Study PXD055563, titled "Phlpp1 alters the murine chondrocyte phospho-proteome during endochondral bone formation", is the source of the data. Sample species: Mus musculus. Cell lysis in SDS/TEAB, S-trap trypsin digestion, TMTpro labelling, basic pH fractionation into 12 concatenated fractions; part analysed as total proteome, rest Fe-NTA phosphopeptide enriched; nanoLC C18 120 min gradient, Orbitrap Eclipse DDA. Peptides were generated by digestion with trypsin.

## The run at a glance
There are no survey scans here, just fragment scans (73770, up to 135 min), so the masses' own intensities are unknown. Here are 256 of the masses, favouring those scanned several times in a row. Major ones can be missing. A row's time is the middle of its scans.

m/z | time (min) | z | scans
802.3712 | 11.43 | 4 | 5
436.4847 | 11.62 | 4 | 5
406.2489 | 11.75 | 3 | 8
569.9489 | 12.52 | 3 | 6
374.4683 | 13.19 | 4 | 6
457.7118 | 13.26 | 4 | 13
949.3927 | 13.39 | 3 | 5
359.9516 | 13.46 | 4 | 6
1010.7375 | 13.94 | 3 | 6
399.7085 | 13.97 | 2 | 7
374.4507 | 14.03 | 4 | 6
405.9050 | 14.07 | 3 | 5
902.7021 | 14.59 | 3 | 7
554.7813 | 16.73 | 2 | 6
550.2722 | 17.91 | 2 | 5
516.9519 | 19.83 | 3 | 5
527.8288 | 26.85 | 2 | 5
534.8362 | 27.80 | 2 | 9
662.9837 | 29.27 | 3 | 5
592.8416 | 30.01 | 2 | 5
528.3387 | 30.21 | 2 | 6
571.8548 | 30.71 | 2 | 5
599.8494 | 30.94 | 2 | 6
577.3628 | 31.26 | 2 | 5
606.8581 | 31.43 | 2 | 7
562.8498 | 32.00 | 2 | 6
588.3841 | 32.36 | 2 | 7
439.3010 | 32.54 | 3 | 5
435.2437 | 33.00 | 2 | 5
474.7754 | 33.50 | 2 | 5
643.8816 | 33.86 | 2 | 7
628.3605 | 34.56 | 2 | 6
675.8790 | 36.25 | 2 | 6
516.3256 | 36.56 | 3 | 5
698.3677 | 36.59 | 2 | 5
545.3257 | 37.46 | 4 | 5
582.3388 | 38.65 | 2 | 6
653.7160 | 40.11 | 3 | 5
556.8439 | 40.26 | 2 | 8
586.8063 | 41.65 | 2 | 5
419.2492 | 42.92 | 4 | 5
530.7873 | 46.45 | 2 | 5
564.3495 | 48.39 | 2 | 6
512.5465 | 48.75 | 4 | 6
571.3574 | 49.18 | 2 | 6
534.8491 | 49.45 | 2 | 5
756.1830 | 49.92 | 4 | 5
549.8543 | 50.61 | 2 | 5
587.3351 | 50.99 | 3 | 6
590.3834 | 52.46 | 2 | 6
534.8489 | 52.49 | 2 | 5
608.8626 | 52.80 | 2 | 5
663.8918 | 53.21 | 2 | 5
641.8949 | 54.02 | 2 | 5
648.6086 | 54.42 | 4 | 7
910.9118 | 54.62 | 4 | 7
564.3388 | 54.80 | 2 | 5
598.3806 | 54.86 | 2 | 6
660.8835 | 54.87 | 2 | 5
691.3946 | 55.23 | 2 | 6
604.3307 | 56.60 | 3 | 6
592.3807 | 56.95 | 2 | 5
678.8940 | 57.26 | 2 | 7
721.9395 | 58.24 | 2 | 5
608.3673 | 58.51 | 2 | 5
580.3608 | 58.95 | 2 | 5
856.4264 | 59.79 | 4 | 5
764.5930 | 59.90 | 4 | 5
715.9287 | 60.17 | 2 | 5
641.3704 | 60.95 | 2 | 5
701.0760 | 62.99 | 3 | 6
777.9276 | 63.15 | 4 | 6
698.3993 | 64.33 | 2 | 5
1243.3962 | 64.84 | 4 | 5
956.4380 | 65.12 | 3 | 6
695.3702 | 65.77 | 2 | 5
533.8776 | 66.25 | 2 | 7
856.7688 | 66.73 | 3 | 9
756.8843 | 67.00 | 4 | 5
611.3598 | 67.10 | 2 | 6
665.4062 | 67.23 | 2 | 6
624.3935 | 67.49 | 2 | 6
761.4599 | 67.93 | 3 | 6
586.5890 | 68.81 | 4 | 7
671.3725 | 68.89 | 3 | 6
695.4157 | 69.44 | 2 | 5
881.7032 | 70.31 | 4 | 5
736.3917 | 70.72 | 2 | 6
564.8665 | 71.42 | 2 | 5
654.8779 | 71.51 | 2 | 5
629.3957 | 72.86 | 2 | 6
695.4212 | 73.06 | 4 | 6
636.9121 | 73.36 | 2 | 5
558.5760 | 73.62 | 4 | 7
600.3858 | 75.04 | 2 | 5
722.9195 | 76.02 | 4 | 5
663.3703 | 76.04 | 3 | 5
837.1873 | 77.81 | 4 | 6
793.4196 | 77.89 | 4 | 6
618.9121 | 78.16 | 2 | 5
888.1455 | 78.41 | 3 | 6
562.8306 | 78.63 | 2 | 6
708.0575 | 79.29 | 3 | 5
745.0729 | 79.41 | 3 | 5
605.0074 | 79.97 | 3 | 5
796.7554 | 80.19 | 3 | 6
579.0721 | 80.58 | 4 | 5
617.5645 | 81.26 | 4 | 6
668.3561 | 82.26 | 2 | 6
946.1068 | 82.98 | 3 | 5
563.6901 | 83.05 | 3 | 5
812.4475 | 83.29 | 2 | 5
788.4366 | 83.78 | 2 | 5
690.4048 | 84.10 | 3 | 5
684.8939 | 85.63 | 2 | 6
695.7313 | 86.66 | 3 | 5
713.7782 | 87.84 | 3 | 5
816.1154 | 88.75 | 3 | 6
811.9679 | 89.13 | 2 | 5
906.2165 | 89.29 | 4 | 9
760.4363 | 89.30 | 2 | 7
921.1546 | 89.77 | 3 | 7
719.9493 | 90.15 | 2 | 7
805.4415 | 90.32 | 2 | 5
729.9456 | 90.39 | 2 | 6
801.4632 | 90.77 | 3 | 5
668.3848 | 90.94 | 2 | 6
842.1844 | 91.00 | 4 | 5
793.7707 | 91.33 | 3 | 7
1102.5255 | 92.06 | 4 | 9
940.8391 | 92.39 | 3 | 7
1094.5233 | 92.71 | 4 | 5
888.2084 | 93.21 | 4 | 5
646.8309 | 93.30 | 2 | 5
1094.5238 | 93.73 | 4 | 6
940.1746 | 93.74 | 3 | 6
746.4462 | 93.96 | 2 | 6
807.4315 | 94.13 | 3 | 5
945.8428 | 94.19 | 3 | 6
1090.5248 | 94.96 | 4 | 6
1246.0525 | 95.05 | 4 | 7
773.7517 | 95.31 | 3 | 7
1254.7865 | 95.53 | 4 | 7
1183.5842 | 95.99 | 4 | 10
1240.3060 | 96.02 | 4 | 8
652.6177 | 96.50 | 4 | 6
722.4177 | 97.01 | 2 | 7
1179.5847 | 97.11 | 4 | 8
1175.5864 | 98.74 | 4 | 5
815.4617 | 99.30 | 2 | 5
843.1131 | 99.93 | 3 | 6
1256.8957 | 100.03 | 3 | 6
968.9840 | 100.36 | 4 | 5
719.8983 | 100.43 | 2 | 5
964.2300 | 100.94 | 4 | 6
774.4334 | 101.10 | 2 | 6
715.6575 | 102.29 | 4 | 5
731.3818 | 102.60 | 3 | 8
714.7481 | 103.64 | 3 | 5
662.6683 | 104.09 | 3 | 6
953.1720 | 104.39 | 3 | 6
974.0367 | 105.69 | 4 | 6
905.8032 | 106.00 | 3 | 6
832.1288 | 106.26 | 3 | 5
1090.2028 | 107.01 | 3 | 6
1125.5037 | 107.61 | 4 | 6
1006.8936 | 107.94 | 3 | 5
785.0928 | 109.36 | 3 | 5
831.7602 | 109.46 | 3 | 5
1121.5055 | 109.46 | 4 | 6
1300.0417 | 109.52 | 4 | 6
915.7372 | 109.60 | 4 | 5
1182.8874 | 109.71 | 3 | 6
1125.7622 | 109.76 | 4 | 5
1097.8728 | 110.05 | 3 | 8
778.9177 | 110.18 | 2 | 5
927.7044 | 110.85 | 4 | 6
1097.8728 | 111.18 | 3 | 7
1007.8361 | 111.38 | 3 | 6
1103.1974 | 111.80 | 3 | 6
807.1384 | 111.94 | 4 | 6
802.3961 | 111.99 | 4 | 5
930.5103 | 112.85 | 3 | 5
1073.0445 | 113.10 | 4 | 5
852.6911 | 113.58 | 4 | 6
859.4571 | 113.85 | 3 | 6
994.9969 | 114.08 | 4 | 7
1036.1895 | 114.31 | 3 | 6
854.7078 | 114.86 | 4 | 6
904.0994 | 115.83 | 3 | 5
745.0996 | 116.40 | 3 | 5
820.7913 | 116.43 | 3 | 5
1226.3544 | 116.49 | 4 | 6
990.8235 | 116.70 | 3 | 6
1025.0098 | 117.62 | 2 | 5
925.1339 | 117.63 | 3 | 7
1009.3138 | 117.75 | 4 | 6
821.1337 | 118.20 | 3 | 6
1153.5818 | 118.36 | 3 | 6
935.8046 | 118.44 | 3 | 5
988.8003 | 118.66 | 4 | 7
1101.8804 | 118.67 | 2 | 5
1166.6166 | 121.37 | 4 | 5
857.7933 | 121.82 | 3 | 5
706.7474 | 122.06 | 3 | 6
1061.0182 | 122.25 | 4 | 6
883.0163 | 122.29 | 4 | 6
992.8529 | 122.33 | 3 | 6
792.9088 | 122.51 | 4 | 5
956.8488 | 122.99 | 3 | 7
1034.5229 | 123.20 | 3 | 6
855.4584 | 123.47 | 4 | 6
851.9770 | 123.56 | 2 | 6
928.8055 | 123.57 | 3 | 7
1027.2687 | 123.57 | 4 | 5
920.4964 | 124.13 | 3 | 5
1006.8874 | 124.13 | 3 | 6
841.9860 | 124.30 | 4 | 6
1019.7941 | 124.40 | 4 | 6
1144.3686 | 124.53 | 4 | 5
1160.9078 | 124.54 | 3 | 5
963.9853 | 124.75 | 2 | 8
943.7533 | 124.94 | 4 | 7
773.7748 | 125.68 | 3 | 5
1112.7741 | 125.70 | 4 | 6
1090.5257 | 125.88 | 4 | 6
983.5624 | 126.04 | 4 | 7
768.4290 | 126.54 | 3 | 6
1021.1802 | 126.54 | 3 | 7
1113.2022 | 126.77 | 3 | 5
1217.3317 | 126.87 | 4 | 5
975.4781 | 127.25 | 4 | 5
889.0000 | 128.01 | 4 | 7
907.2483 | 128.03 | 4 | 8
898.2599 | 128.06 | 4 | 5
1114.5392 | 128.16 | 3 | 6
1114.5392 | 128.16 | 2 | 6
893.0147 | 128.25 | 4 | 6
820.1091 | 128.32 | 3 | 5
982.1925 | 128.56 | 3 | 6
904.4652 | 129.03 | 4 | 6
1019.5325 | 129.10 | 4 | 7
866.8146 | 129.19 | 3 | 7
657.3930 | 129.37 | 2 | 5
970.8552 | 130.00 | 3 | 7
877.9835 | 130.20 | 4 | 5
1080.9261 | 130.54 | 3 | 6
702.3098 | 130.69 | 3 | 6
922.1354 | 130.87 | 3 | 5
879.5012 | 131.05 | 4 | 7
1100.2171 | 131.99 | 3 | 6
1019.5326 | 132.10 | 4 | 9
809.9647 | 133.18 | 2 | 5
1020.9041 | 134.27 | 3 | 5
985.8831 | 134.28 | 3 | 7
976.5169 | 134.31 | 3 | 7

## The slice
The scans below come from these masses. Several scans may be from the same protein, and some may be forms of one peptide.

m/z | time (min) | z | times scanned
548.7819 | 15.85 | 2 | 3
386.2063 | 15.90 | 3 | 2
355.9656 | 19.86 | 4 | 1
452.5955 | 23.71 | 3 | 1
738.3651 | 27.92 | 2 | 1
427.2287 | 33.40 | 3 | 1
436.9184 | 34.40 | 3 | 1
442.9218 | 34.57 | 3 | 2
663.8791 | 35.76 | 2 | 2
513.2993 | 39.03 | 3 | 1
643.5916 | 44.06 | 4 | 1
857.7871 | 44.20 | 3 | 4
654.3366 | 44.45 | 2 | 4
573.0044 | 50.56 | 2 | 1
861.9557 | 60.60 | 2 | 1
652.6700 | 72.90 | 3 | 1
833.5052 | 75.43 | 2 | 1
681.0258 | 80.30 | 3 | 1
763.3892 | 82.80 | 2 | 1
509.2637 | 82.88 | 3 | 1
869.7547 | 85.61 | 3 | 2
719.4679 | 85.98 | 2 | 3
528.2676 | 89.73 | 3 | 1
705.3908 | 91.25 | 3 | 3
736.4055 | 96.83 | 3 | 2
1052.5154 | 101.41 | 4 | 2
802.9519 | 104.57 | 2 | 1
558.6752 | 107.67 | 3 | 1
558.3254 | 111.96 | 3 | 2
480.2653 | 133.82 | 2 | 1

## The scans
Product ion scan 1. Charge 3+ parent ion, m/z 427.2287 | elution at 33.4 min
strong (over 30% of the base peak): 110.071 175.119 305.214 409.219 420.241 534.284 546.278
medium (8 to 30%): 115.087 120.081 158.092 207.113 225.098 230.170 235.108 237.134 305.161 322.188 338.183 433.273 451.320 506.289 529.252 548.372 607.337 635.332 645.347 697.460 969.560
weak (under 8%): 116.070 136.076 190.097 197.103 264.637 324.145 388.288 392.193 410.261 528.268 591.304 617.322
Sequence: [TMTpro]-DNTVHSFR
Match confidence: 99%
Annotated peaks: 110.071 is imm. H, 120.081 is imm. F, 158.092 is y1-17, 175.119 is y1, 197.103 is internal HS-28, 207.113 is internal SF-28, 225.098 is internal HS, 235.108 is internal SF, 237.134 is internal VH, 264.637 is y4-18^2, 305.161 is y2-17, 305.214 is whole tag, 322.188 is y2, 338.183 is internal TVH, 392.193 is y3-17, 409.219 is y3, 420.241 is b1, 506.289 is a2, 528.268 is y4-18, 529.252 is y4-17, 534.284 is b2, 546.278 is y4, 607.337 is a3, 617.322 is b3-18, 635.332 is b3, 645.347 is y5

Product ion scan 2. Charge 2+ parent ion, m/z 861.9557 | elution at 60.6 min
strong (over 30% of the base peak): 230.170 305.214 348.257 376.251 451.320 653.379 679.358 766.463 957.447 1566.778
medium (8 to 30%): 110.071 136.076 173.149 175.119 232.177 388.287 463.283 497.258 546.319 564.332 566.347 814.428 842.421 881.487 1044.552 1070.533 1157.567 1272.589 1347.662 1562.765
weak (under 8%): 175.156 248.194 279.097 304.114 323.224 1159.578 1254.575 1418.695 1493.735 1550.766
Sequence: [TMTpro]-ASTDYDLSDK[TMTpro]
Match confidence: 99%
Annotated peaks: 136.076 is imm. Y, 279.097 is internal DY, 304.114 is internal STD, 305.214 is whole tag, 348.257 is a1, 376.251 is b1, 451.320 is y1, 463.283 is b2, 546.319 is b3-18, 564.332 is b3, 566.347 is y2, 653.379 is y3, 679.358 is b4, 766.463 is y4, 814.428 is a5, 842.421 is b5, 881.487 is y5, 957.447 is b6, 1044.552 is y6, 1070.533 is b7, 1157.567 is b8, 1159.578 is y7, 1254.575 is b9-18, 1272.589 is b9, 1347.662 is y9

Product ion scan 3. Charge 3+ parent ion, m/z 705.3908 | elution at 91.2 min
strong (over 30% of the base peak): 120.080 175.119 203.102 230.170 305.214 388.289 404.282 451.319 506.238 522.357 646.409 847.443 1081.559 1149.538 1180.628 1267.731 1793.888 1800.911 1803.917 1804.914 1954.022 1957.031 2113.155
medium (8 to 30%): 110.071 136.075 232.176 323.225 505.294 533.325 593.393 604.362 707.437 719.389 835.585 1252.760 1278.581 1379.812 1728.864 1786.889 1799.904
Sequence: [TMTpro]-VK[TMTpro]EGMNIVEAMER
Match confidence: 99%
Annotated peaks: 175.119 is y1, 305.214 is whole tag, 404.282 is b1, 506.238 is y4, 1149.538 is y10, 1267.731 is b6, 1278.581 is y11

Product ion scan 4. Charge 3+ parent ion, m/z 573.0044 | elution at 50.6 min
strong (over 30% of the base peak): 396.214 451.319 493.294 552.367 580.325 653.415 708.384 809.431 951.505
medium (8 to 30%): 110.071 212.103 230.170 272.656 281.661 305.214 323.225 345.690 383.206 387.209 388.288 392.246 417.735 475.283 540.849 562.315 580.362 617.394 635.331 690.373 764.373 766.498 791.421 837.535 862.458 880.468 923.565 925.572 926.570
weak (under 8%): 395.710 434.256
Sequence: [TMTpro]-STSQTAAITTK[TMTpro]
Match confidence: 99%
Annotated peaks: 305.214 is whole tag, 392.246 is b1, 451.319 is y1, 475.283 is b2-18, 493.294 is b2, 552.367 is y2, 562.315 is b3-18, 580.325 is b3, 653.415 is y3, 690.373 is b4-18, 708.384 is b4, 766.498 is y4, 791.421 is b5-18, 809.431 is b5, 837.535 is y5, 862.458 is b6-18, 880.468 is b6, 951.505 is b7

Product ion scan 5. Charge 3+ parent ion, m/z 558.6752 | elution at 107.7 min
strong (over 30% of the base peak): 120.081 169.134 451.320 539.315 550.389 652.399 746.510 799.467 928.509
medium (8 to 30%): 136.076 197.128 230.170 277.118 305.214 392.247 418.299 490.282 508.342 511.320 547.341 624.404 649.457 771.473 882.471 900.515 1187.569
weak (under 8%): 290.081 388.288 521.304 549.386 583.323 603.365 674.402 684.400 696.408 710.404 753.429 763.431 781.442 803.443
Sequence: [TMTpro]-SFLFEPVVK[TMTpro]
Match confidence: 99%
Annotated peaks: 120.081 is imm. F, 169.134 is internal PV-28, 197.128 is internal PV, 277.118 is internal FE, 305.214 is whole tag, 392.247 is b1, 451.320 is y1, 511.320 is a2, 521.304 is b2-18, 539.315 is b2, 550.389 is y2, 624.404 is a3, 649.457 is y3, 652.399 is b3, 746.510 is y4, 771.473 is a4, 799.467 is b4, 900.515 is a5, 928.509 is b5

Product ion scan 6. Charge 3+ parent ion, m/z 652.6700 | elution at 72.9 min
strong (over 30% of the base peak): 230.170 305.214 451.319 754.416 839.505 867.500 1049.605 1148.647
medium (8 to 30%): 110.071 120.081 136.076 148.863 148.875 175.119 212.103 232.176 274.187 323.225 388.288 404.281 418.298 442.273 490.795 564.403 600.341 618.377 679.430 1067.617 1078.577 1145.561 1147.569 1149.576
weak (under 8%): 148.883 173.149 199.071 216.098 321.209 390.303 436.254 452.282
Sequence: [TMTpro]-HTGPGILSMANAGPNTN
Match confidence: 80%
Other candidates: another sequence or form (20%)
Annotated peaks: 110.071 is imm. H, 212.103 is internal GPG, 216.098 is y2-18, 305.214 is whole tag, 442.273 is b1, 490.795 is b7^2, 600.341 is b3, 754.416 is b5, 839.505 is a6, 867.500 is b6, 1049.605 is b8-18, 1067.617 is b8

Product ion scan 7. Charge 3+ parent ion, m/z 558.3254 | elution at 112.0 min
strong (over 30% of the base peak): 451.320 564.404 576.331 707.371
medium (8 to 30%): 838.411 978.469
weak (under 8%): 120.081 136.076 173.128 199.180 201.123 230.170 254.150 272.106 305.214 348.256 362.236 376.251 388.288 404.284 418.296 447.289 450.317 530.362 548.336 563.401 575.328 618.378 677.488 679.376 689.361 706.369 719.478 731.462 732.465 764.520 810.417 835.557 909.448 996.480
Sequence: [TMTpro]-AAEMMASLLK[TMTpro]
Match confidence: 99%
Annotated peaks: 173.128 is internal SL-28, 201.123 is internal SL, 305.214 is whole tag, 348.256 is a1, 376.251 is b1, 447.289 is b2, 451.320 is y1, 548.336 is a3, 564.404 is y2, 576.331 is b3, 677.488 is y3, 679.376 is a4, 689.361 is b4-18, 707.371 is b4, 764.520 is y4, 810.417 is a5, 835.557 is y5, 838.411 is b5, 909.448 is b6, 978.469 is b7-18, 996.480 is b7

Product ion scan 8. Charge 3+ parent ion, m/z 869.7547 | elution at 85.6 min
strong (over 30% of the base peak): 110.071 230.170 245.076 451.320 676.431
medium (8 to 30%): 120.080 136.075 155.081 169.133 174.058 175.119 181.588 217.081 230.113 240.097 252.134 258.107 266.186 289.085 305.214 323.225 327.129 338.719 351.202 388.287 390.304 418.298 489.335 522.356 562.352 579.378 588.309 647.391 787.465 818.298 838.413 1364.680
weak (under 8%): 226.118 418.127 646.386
Sequence: [Acetyl]-MDEQSQGMQGPPVTQFQPQK[TMTpro]
Match confidence: 90%
Annotated peaks: 120.080 is imm. F, 155.081 is internal GP, 174.058 is b1, 217.081 is internal DE-28, 226.118 is internal QP, 230.113 is internal TQ, 240.097 is internal EQ-18, 245.076 is internal DE, 252.134 is internal GPP, 258.107 is internal EQ, 289.085 is b2, 305.214 is whole tag, 338.719 is y3^2, 351.202 is internal GPPV, 418.127 is b3, 451.320 is y1, 562.352 is y2-17, 579.378 is y2, 676.431 is y3, 787.465 is y4-17, 818.298 is b7

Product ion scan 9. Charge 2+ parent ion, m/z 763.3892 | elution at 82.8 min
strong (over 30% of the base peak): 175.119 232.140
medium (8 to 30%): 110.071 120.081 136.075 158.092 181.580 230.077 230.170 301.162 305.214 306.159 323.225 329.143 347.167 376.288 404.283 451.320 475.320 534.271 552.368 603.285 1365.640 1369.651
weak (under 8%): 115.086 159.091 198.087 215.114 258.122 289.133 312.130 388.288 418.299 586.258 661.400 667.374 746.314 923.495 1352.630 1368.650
Sequence: [TMTpro]-VAWFDQQN[Deamidated]GR
Match confidence: 99%
Annotated peaks: 120.081 is imm. F, 158.092 is y1-17, 159.091 is imm. W, 175.119 is y1, 215.114 is y2-17, 232.140 is y2, 258.122 is internal AW, 305.214 is whole tag, 347.167 is y3, 376.288 is a1, 404.283 is b1, 475.320 is b2, 586.258 is y5-17, 603.285 is y5, 661.400 is b3, 923.495 is b5

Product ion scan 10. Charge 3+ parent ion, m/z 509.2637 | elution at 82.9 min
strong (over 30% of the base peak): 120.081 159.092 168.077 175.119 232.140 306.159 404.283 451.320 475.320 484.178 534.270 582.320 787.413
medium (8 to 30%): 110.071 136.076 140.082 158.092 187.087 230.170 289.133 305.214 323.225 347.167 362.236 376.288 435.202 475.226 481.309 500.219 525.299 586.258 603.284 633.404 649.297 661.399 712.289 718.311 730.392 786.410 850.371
The same neutral mass as scan 9, in a different charge state and at about the same time. The peaks in common include that scan's b1, b2, b3, y1, y2, y3 and y5.
Sequence: [TMTpro]-VAWFDQQN[Deamidated]GR
Match confidence: 99%
Annotated peaks: 120.081 is imm. F, 158.092 is y1-17, 159.092 is imm. W, 175.119 is y1, 232.140 is y2, 289.133 is y7^3, 305.214 is whole tag, 347.167 is y3, 376.288 is a1, 404.283 is b1, 475.226 is y4, 475.320 is b2, 586.258 is y5-17, 603.284 is y5, 633.404 is a3, 661.399 is b3, 718.311 is y6

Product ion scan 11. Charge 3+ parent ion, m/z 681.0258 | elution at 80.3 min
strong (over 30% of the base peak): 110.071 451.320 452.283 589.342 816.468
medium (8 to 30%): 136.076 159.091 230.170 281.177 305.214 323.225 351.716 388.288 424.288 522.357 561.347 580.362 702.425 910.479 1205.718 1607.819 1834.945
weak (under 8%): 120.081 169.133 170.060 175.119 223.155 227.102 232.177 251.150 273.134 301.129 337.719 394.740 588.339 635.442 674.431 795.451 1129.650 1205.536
Sequence: [TMTpro]-FHINWEDNTEK[TMTpro]
Match confidence: 99%
Annotated peaks: 110.071 is imm. H, 120.081 is imm. F, 159.091 is imm. W, 223.155 is internal HI-28, 251.150 is internal HI, 273.134 is internal NW-28, 301.129 is internal NW, 305.214 is whole tag, 351.716 is b3^2, 424.288 is a1, 451.320 is y1, 452.283 is b1, 561.347 is a2, 580.362 is y2, 589.342 is b2, 674.431 is a3, 702.425 is b3, 795.451 is y4, 816.468 is b4, 910.479 is y5

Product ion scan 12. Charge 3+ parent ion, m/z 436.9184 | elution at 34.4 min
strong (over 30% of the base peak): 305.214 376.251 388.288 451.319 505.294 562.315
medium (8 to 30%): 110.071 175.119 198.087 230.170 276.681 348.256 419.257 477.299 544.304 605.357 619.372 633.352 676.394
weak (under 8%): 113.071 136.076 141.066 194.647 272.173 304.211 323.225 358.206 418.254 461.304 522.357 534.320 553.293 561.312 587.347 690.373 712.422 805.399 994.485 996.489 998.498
Sequence: [TMTpro]-AEGAGD[Dehydrated]AK[TMTpro]
Match confidence: 90%
Annotated peaks: 305.214 is whole tag, 348.256 is a1, 376.251 is b1, 451.319 is y1, 477.299 is a2, 505.294 is b2, 522.357 is y2, 534.320 is a3, 544.304 is b3-18, 562.315 is b3, 605.357 is a4, 619.372 is y3, 633.352 is b4, 676.394 is y4, 690.373 is b5

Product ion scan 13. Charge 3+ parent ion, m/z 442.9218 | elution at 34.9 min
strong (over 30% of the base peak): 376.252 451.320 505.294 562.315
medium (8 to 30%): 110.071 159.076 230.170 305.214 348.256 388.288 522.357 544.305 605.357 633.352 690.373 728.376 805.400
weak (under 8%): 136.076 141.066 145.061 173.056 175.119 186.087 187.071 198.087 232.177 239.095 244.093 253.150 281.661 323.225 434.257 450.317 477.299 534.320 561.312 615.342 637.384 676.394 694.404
Against scan 12, the neutral mass is about 18.01 Da heavier. The peaks in common include that scan's b1, b2, b3, b4, b5, y1 and y2. Shifted by that mass: that scan's y3 to 637.384, y4 to 694.404.
Sequence: [TMTpro]-AEGAGDAK[TMTpro]
Match confidence: 99%
Annotated peaks: 145.061 is internal GD-28, 159.076 is internal EG-28, 173.056 is internal GD, 186.087 is internal GAG, 187.071 is internal EG, 244.093 is internal AGD, 305.214 is whole tag, 348.256 is a1, 376.252 is b1, 451.320 is y1, 477.299 is a2, 505.294 is b2, 522.357 is y2, 534.320 is a3, 544.305 is b3-18, 562.315 is b3, 605.357 is a4, 615.342 is b4-18, 633.352 is b4, 637.384 is y3, 676.394 is y4-18, 690.373 is b5, 694.404 is y4, 805.400 is b6

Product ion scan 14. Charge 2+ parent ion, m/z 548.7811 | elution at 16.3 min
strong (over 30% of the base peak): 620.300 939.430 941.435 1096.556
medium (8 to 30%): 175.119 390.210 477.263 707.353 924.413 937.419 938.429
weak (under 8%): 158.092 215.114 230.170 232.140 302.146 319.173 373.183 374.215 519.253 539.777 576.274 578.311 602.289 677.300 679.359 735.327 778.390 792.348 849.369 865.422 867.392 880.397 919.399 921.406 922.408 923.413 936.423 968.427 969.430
Sequence: [TMTpro]-GDTEASGR
Match confidence: 99%
Annotated peaks: 158.092 is y1-17, 175.119 is y1, 215.114 is y2-17, 232.140 is y2, 302.146 is y3-17, 319.173 is y3, 373.183 is y4-17, 390.210 is y4, 477.263 is b2, 519.253 is y5, 539.777 is parent-18^2, 578.311 is b3, 602.289 is y6-18, 620.300 is y6, 679.359 is a4, 707.353 is b4, 735.327 is y7, 778.390 is b5, 865.422 is b6, 1096.556 is parent

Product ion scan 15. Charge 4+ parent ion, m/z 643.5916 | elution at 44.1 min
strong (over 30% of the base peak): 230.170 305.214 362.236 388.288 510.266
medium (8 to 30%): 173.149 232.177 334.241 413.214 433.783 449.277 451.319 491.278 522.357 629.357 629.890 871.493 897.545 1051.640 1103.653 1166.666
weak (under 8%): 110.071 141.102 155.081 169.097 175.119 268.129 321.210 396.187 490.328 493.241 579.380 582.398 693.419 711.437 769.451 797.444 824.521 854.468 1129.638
Sequence: [TMTpro]-ADAGK[TMTpro]DANNPAEN[Deamidated]GDAK[TMTpro]
Match confidence: 35%
Other candidates: [TMTpro]-ADAGK[TMTpro]DANN[Deamidated]PAENGDAK[TMTpro] (15%); [TMTpro]-ADAGK[TMTpro]DAN[Deamidated]NPAENGDAK[TMTpro] (10%); another sequence or form (40%)
Annotated peaks, taking the likeliest candidate: 305.214 is whole tag, 451.319 is y1, 491.278 is b2, 522.357 is y2, 1051.640 is b5, 1166.666 is b6

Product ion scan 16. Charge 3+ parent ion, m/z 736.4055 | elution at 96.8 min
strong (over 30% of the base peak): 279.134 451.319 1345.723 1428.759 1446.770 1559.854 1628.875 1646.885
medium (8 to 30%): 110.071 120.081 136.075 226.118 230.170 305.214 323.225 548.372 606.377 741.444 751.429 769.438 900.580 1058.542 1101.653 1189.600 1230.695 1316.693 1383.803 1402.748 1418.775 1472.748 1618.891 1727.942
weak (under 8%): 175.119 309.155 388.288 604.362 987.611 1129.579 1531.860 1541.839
Sequence: no reliable match

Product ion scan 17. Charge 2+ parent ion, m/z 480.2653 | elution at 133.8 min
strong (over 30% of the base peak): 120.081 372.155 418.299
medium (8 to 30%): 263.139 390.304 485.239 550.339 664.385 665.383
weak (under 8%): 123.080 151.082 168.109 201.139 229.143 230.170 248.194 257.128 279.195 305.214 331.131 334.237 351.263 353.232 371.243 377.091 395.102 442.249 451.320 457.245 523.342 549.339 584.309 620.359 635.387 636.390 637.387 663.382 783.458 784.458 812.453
Sequence: unknown

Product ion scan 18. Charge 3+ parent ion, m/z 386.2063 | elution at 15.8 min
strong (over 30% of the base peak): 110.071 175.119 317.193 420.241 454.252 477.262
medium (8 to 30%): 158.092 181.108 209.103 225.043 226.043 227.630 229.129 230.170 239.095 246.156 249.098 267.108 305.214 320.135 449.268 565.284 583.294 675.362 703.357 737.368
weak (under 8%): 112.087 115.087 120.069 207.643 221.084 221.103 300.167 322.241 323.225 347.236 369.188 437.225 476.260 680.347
Sequence: [TMTpro]-DGPEHAAR
Match confidence: 99%
Annotated peaks: 110.071 is imm. H, 112.087 is imm. R-17, 158.092 is y1-17, 175.119 is y1, 181.108 is internal HA-28, 209.103 is internal HA, 227.630 is y4^2, 229.129 is y2-17, 246.156 is y2, 249.098 is internal EH-18, 267.108 is internal EH, 300.167 is y3-17, 305.214 is whole tag, 317.193 is y3, 369.188 is y7^2, 420.241 is b1, 437.225 is y4-17, 449.268 is a2, 454.252 is y4, 477.262 is b2, 565.284 is y5-18, 583.294 is y5, 675.362 is a4, 680.347 is y6, 703.357 is b4, 737.368 is y7

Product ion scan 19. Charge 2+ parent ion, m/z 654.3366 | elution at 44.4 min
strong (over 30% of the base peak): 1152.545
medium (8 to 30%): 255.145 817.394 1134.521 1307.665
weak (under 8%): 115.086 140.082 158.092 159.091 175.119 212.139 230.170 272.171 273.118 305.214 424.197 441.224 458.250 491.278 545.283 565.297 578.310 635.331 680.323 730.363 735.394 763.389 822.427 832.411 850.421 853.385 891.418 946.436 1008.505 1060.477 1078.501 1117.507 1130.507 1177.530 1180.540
Sequence: [TMTpro]-GESGQSWPR
Match confidence: 99%
Annotated peaks: 158.092 is y1-17, 159.091 is imm. W, 175.119 is y1, 255.145 is y2-17, 272.171 is y2, 273.118 is internal SGQ, 305.214 is whole tag, 441.224 is y3-17, 458.250 is y3, 491.278 is b2, 545.283 is y4, 578.310 is b3, 635.331 is b4, 730.363 is y6, 735.394 is a5, 763.389 is b5, 817.394 is y7, 822.427 is a6, 832.411 is b6-18, 850.421 is b6, 946.436 is y8, 1307.665 is parent

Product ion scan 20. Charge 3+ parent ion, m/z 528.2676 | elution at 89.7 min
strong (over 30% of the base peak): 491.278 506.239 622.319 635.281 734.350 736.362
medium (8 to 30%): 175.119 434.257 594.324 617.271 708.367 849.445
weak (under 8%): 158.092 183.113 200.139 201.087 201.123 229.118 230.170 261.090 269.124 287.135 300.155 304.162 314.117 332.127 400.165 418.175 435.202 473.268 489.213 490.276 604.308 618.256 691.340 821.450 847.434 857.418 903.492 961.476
Against scan 3, the neutral mass is about 531.37 Da lighter. The peaks in common include scan 3's y1 and y4. Moved by the same mass: scan 3's b6 to 736.362 (b4 here).
Sequence: [TMTpro]-EGMNIVEAMER
Match confidence: 99%
Annotated peaks: 158.092 is y1-17, 175.119 is y1, 201.087 is internal EA, 201.123 is internal VE-28, 229.118 is internal VE, 261.090 is internal ME, 287.135 is y2-17, 300.155 is internal VEA, 304.162 is y2, 314.117 is internal EAM-18, 332.127 is internal EAM, 418.175 is y3-17, 434.257 is b1, 435.202 is y3, 473.268 is b2-18, 489.213 is y4-17, 491.278 is b2, 506.239 is y4, 594.324 is a3, 604.308 is b3-18, 617.271 is y5-18, 618.256 is y5-17, 622.319 is b3, 635.281 is y5, 708.367 is a4, 734.350 is y6, 736.362 is b4, 821.450 is a5, 847.434 is y7, 849.445 is b5, 961.476 is y8

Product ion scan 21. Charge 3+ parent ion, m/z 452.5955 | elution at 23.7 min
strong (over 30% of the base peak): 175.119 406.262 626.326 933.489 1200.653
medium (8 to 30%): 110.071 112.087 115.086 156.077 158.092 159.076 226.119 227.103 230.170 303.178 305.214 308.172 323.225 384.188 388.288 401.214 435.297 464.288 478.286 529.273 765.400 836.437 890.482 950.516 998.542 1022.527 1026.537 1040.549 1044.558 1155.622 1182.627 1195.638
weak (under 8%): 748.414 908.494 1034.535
Sequence: [TMTpro]-TPARPQPER
Match confidence: 99%
Annotated peaks: 112.087 is imm. R-17, 158.092 is y1-17, 175.119 is y1, 226.119 is internal PQ, 227.103 is internal PE, 305.214 is whole tag, 384.188 is y3-17, 401.214 is y3, 406.262 is b1, 478.286 is b6^2, 529.273 is y4, 626.326 is y5, 765.400 is y6-17, 836.437 is y7-17, 933.489 is y8-17, 950.516 is y8

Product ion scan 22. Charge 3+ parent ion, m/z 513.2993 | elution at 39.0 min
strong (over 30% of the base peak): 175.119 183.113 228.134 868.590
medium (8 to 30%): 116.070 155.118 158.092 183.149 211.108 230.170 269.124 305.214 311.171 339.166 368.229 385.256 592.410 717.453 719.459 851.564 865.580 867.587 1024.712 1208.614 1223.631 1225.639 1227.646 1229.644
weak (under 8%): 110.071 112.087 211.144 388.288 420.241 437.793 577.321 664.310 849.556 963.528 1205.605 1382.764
Sequence: [TMTpro]-DEDGK[TMTpro]PIR
Match confidence: 95%
Annotated peaks: 112.087 is imm. R-17, 158.092 is y1-17, 175.119 is y1, 305.214 is whole tag, 368.229 is y3-17, 385.256 is y3, 420.241 is b1, 437.793 is y5^2, 577.321 is b5^2, 664.310 is b3

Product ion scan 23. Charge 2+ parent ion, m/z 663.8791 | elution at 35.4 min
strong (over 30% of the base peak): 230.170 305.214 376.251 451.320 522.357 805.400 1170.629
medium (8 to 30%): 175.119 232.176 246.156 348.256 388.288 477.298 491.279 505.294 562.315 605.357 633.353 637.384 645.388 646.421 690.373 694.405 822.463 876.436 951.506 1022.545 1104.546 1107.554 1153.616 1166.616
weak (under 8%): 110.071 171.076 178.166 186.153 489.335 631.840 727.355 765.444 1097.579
The same neutral mass as scan 13, in a different charge state. The peaks in common include that scan's b3, b4, b5, b6, y1, y2, y3 and y4.
Sequence: [TMTpro]-AEGAGDAK[TMTpro]
Match confidence: 99%
Annotated peaks: 305.214 is whole tag, 348.256 is a1, 376.251 is b1, 451.320 is y1, 477.298 is a2, 505.294 is b2, 522.357 is y2, 562.315 is b3, 605.357 is a4, 633.353 is b4, 637.384 is y3, 690.373 is b5, 694.405 is y4, 765.444 is y5, 805.400 is b6, 822.463 is y6, 876.436 is b7, 951.506 is y7

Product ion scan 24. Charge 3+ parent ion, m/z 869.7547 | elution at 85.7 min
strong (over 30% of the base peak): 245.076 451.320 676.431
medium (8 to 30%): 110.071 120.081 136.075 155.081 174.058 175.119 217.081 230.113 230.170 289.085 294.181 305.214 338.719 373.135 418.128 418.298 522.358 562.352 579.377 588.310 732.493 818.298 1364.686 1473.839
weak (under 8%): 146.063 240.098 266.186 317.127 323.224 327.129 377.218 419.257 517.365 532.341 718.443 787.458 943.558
Same precursor as scan 8 and at about the same time. Recurring here: that scan's b1, b2, b3, b7, y1, y2, y3 and y3^2.
Sequence: [Acetyl]-MDEQSQGMQGPPVTQFQPQK[TMTpro]
Match confidence: 90%
Annotated peaks: 120.081 is imm. F, 146.063 is a1, 155.081 is internal GP, 174.058 is b1, 217.081 is internal DE-28, 230.113 is internal TQ, 245.076 is internal DE, 289.085 is b2, 294.181 is internal PPV, 305.214 is whole tag, 317.127 is internal QGM, 338.719 is y3^2, 373.135 is internal DEQ, 418.128 is b3, 451.320 is y1, 562.352 is y2-17, 579.377 is y2, 676.431 is y3, 787.458 is y4-17, 818.298 is b7, 1473.839 is y10

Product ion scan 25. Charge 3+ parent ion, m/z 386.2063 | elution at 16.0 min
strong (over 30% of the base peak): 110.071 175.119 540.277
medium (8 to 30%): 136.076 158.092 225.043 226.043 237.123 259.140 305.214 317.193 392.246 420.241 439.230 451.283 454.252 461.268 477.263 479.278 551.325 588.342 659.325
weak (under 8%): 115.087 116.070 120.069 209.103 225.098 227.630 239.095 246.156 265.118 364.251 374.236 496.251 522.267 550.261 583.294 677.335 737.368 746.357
Same precursor as scan 18 and at about the same time. Recurring here: scan 18's b2, y1, y2, y3, y4, y4^2, y5 and y7.
Sequence: [TMTpro]-DGPEHAAR
Match confidence: 99%
Annotated peaks: 110.071 is imm. H, 158.092 is y1-17, 175.119 is y1, 209.103 is internal HA, 227.630 is y4^2, 246.156 is y2, 305.214 is whole tag, 317.193 is y3, 392.246 is a1, 420.241 is b1, 454.252 is y4, 477.263 is b2, 583.294 is y5, 737.368 is y7

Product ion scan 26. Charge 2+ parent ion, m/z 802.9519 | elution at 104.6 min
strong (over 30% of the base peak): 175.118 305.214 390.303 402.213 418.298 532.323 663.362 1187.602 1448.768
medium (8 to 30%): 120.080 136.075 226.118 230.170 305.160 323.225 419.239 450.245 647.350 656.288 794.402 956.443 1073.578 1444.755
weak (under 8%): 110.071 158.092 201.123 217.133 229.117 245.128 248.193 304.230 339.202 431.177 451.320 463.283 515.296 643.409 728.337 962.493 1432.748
Sequence: [TMTpro]-LPQLSDDIPFR
Match confidence: 99%
Annotated peaks: 120.080 is imm. F, 158.092 is y1-17, 175.118 is y1, 201.123 is internal LS, 217.133 is internal PF-28, 226.118 is internal PQ, 229.117 is internal DI, 245.128 is internal PF, 305.160 is y2-17, 305.214 is whole tag, 339.202 is internal PQL, 390.303 is a1, 402.213 is y3-17, 418.298 is b1, 419.239 is y3, 431.177 is internal LSDD, 515.296 is y4-17, 532.323 is y4, 643.409 is b3, 647.350 is y5, 656.288 is internal PQLSDD, 962.493 is y8, 1073.578 is b7, 1187.602 is y10

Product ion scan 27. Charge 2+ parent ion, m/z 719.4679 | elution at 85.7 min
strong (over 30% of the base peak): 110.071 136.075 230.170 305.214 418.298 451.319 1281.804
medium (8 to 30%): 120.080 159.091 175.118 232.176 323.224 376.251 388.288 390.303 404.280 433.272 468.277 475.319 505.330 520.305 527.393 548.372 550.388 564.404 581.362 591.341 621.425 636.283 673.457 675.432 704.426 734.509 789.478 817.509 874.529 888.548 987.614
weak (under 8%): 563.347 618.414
Sequence: [TMTpro]-QSALLGLK[TMTpro]
Match confidence: 99%
Annotated peaks: 305.214 is whole tag, 433.272 is b1, 451.319 is y1, 520.305 is b2, 563.347 is a3, 564.404 is y2, 591.341 is b3, 621.425 is y3, 704.426 is b4, 734.509 is y4, 817.509 is b5, 874.529 is b6, 987.614 is b7
Another precursor seems to contribute: [TMTpro]-ISIGNVVK[TMTpro] (2+, m/z 719.47): 505.330 is b2, 550.388 is y2, 618.414 is b3, 675.432 is b4, 789.478 is b5, 888.548 is b6

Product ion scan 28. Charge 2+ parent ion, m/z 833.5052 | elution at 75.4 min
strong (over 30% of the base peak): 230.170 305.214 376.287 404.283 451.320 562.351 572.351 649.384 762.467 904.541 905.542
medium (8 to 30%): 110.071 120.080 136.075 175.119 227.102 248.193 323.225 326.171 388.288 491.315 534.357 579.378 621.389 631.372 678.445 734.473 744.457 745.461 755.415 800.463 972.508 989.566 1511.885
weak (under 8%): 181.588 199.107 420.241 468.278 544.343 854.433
Sequence: [TMTpro]-VSASIPEVQK[TMTpro]
Match confidence: 99%
Annotated peaks: 199.107 is internal PE-28, 227.102 is internal PE, 305.214 is whole tag, 326.171 is internal PEV, 376.287 is a1, 404.283 is b1, 451.320 is y1, 491.315 is b2, 534.357 is a3, 544.343 is b3-18, 562.351 is b3, 579.378 is y2, 621.389 is a4, 631.372 is b4-18, 649.384 is b4, 678.445 is y3, 734.473 is a5, 744.457 is b5-18, 762.467 is b5, 904.541 is y5, 905.542 is y5+i

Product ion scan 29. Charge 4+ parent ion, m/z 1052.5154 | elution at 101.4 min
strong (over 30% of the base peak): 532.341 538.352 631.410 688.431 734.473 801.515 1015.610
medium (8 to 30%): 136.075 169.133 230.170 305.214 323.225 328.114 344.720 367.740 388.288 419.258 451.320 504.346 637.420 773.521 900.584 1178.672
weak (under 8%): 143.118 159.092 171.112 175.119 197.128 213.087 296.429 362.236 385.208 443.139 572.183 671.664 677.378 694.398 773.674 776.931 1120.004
Sequence: [TMTpro]-GGLVGLVDYPDDDEDDDEDEDK[TMTpro]EDTLPVSK[TMTpro]
Match confidence: 90%
Annotated peaks: 136.075 is imm. Y, 143.118 is internal GL-28, 169.133 is internal PV-28, 171.112 is internal GL, 197.128 is internal PV, 213.087 is internal PD, 305.214 is whole tag, 328.114 is internal PDD, 362.236 is b1, 367.740 is y4^2, 385.208 is internal GLVD, 419.258 is b2, 443.139 is internal PDDD, 451.320 is y1, 504.346 is a3, 532.341 is b3, 538.352 is y2, 572.183 is internal PDDDE, 631.410 is b4, 637.420 is y3, 677.378 is internal EDK[TMTpro], 688.431 is b5, 734.473 is y4, 773.521 is a6, 801.515 is b6, 900.584 is b7, 1015.610 is b8, 1178.672 is b9

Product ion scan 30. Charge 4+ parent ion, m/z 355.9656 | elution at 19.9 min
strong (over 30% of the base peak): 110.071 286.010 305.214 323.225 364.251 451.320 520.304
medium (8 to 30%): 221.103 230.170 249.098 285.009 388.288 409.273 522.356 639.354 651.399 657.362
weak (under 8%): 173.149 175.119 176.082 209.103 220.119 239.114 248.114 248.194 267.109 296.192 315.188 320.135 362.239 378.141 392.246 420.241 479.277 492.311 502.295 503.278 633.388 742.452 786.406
Sequence: [TMTpro]-ISQHEAK[TMTpro]
Match confidence: 95%
Annotated peaks: 110.071 is imm. H, 305.214 is whole tag, 451.320 is y1, 522.356 is y2, 633.388 is b3, 651.399 is y3

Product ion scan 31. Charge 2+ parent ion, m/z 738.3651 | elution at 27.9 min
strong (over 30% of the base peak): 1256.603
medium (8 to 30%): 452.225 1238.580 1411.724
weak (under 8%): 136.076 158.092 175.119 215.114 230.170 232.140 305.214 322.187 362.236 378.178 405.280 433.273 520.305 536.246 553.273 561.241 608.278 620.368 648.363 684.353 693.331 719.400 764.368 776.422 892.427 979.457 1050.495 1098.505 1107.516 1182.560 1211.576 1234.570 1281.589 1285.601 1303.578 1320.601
Sequence: [TMTpro]-GASQAGM[Oxidation]TGYGR
Match confidence: 99%
Annotated peaks: 136.076 is imm. Y, 158.092 is y1-17, 175.119 is y1, 215.114 is y2-17, 232.140 is y2, 305.214 is whole tag, 362.236 is b1, 378.178 is y3-17, 405.280 is a2, 433.273 is b2, 452.225 is y4, 520.305 is b3, 536.246 is y5-17, 553.273 is y5, 620.368 is a4, 648.363 is b4, 693.331 is y7-64, 719.400 is b5, 764.368 is y8-64, 776.422 is b6, 892.427 is y9-64, 979.457 is y10-64, 1050.495 is y11-64

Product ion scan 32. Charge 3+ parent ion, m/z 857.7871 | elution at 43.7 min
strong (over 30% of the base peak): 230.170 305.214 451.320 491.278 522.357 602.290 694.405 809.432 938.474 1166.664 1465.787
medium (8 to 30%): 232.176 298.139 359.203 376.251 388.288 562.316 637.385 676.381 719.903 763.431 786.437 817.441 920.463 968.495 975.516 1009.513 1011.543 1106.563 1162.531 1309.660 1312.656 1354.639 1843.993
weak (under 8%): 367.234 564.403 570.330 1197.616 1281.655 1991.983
Sequence: [TMTpro]-ADAGK[TMTpro]DANNPAEN[Deamidated]GDAK[TMTpro]
Match confidence: 99%
Annotated peaks: 298.139 is internal PAE, 305.214 is whole tag, 376.251 is b1, 451.320 is y1, 491.278 is b2, 522.357 is y2, 562.316 is b3, 602.290 is y9-17^2, 637.385 is y3, 676.381 is b8^2, 694.405 is y4, 809.432 is y5, 817.441 is b11^2, 920.463 is y6-18, 938.474 is y6, 968.495 is y13-17^2, 1009.513 is y7, 1106.563 is y8, 1166.664 is b6, 1465.787 is b9

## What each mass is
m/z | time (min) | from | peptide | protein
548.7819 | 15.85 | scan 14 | [TMTpro]-GDTEASGR | Inf2
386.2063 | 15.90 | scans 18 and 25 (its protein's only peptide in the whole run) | [TMTpro]-DGPEHAAR | Dvl3 (rests on one peptide)
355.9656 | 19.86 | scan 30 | [TMTpro]-ISQHEAK[TMTpro] | Kif5b (or a close relative)
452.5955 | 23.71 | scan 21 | [TMTpro]-TPARPQPER | H1f10
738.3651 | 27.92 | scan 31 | [TMTpro]-GASQAGM[Oxidation]TGYGR | Tagln
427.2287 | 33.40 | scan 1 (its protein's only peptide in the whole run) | [TMTpro]-DNTVHSFR | Ddx52 (rests on one peptide)
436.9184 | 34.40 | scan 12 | [TMTpro]-AEGAGD[Dehydrated]AK[TMTpro] | Hmgn2
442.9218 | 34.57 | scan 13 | [TMTpro]-AEGAGDAK[TMTpro] | Hmgn2
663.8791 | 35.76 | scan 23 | [TMTpro]-AEGAGDAK[TMTpro] | Hmgn2
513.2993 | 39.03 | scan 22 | [TMTpro]-DEDGK[TMTpro]PIR | Inf2
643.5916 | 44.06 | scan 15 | [TMTpro]-ADAGK[TMTpro]DANNPAEN[Deamidated]GDAK[TMTpro] (only a guess) | Hmgn2, if the peptide is right
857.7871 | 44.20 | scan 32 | [TMTpro]-ADAGK[TMTpro]DANNPAEN[Deamidated]GDAK[TMTpro] | Hmgn2
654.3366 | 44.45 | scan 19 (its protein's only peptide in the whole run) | [TMTpro]-GESGQSWPR | Ptges3 (rests on one peptide)
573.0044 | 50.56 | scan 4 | [TMTpro]-STSQTAAITTK[TMTpro] | Ppp4r3a
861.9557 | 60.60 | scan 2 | [TMTpro]-ASTDYDLSDK[TMTpro] | Rpl3
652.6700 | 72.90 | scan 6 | [TMTpro]-HTGPGILSMANAGPNTN (uncertain) | Ppia, if the peptide is right
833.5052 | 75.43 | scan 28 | [TMTpro]-VSASIPEVQK[TMTpro] | Inf2
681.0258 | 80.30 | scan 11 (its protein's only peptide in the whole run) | [TMTpro]-FHINWEDNTEK[TMTpro] | Asf1a (rests on one peptide)
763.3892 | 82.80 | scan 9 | [TMTpro]-VAWFDQQN[Deamidated]GR | H1f10
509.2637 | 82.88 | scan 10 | [TMTpro]-VAWFDQQN[Deamidated]GR | H1f10
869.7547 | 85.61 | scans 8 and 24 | [Acetyl]-MDEQSQGMQGPPVTQFQPQK[TMTpro] | Nek7
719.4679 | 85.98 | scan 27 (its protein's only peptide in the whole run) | [TMTpro]-QSALLGLK[TMTpro] | Tex10 (rests on one peptide)
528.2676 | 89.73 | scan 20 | [TMTpro]-EGMNIVEAMER | Ppia
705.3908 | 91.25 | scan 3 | [TMTpro]-VK[TMTpro]EGMNIVEAMER | Ppia
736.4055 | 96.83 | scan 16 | not assigned | -
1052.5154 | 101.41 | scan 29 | [TMTpro]-GGLVGLVDYPDDDEDDDEDEDK[TMTpro]EDTLPVSK[TMTpro] | Ppp4r3a
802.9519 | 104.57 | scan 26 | [TMTpro]-LPQLSDDIPFR | Erlec1
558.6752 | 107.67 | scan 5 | [TMTpro]-SFLFEPVVK[TMTpro] | Ppp4r3a
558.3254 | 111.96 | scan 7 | [TMTpro]-AAEMMASLLK[TMTpro] | Kif5b
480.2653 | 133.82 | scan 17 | not assigned | -

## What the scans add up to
- Scans 3 and 20: 2 peptides of Peptidyl-prolyl cis-trans isomerase A (Ppia, P17742). These scans cover residues 132-144 of its 164 residues. Scan 6 may belong here too.
- Scans 4, 5 and 29: 3 peptides of Serine/threonine-protein phosphatase 4 regulatory subunit 3A (Ppp4r3a, Q6P2K6). These scans cover residues 564-572 and 774-814 of its 820 residues.
- Scans 7 and 30: 2 peptides of Kinesin-1 heavy chain (Kif5b, Q61768). These scans cover residues 551-560 and 636-642 of its 963 residues. 1 of the peptides could also come from a close relative.
- Scans 9, 10 and 21: 2 peptides of H1.10 linker histone (H1f10, A0A991ENW0). These scans cover residues 127-136 and 198-206 of its 239 residues.
- Scans 12, 13, 23 and 32: 2 peptides of Non-histone chromosomal protein HMG-17 (Hmgn2, P09602). These scans cover residues 60-76 and 83-90 of its 90 residues. Scan 15 may belong here too.
- Scans 14, 22 and 28: 3 peptides of Inverted formin-2 (Inf2, Q0GNC1). These scans cover residues 887-896, 987-994 and 1027-1034 of its 1273 residues.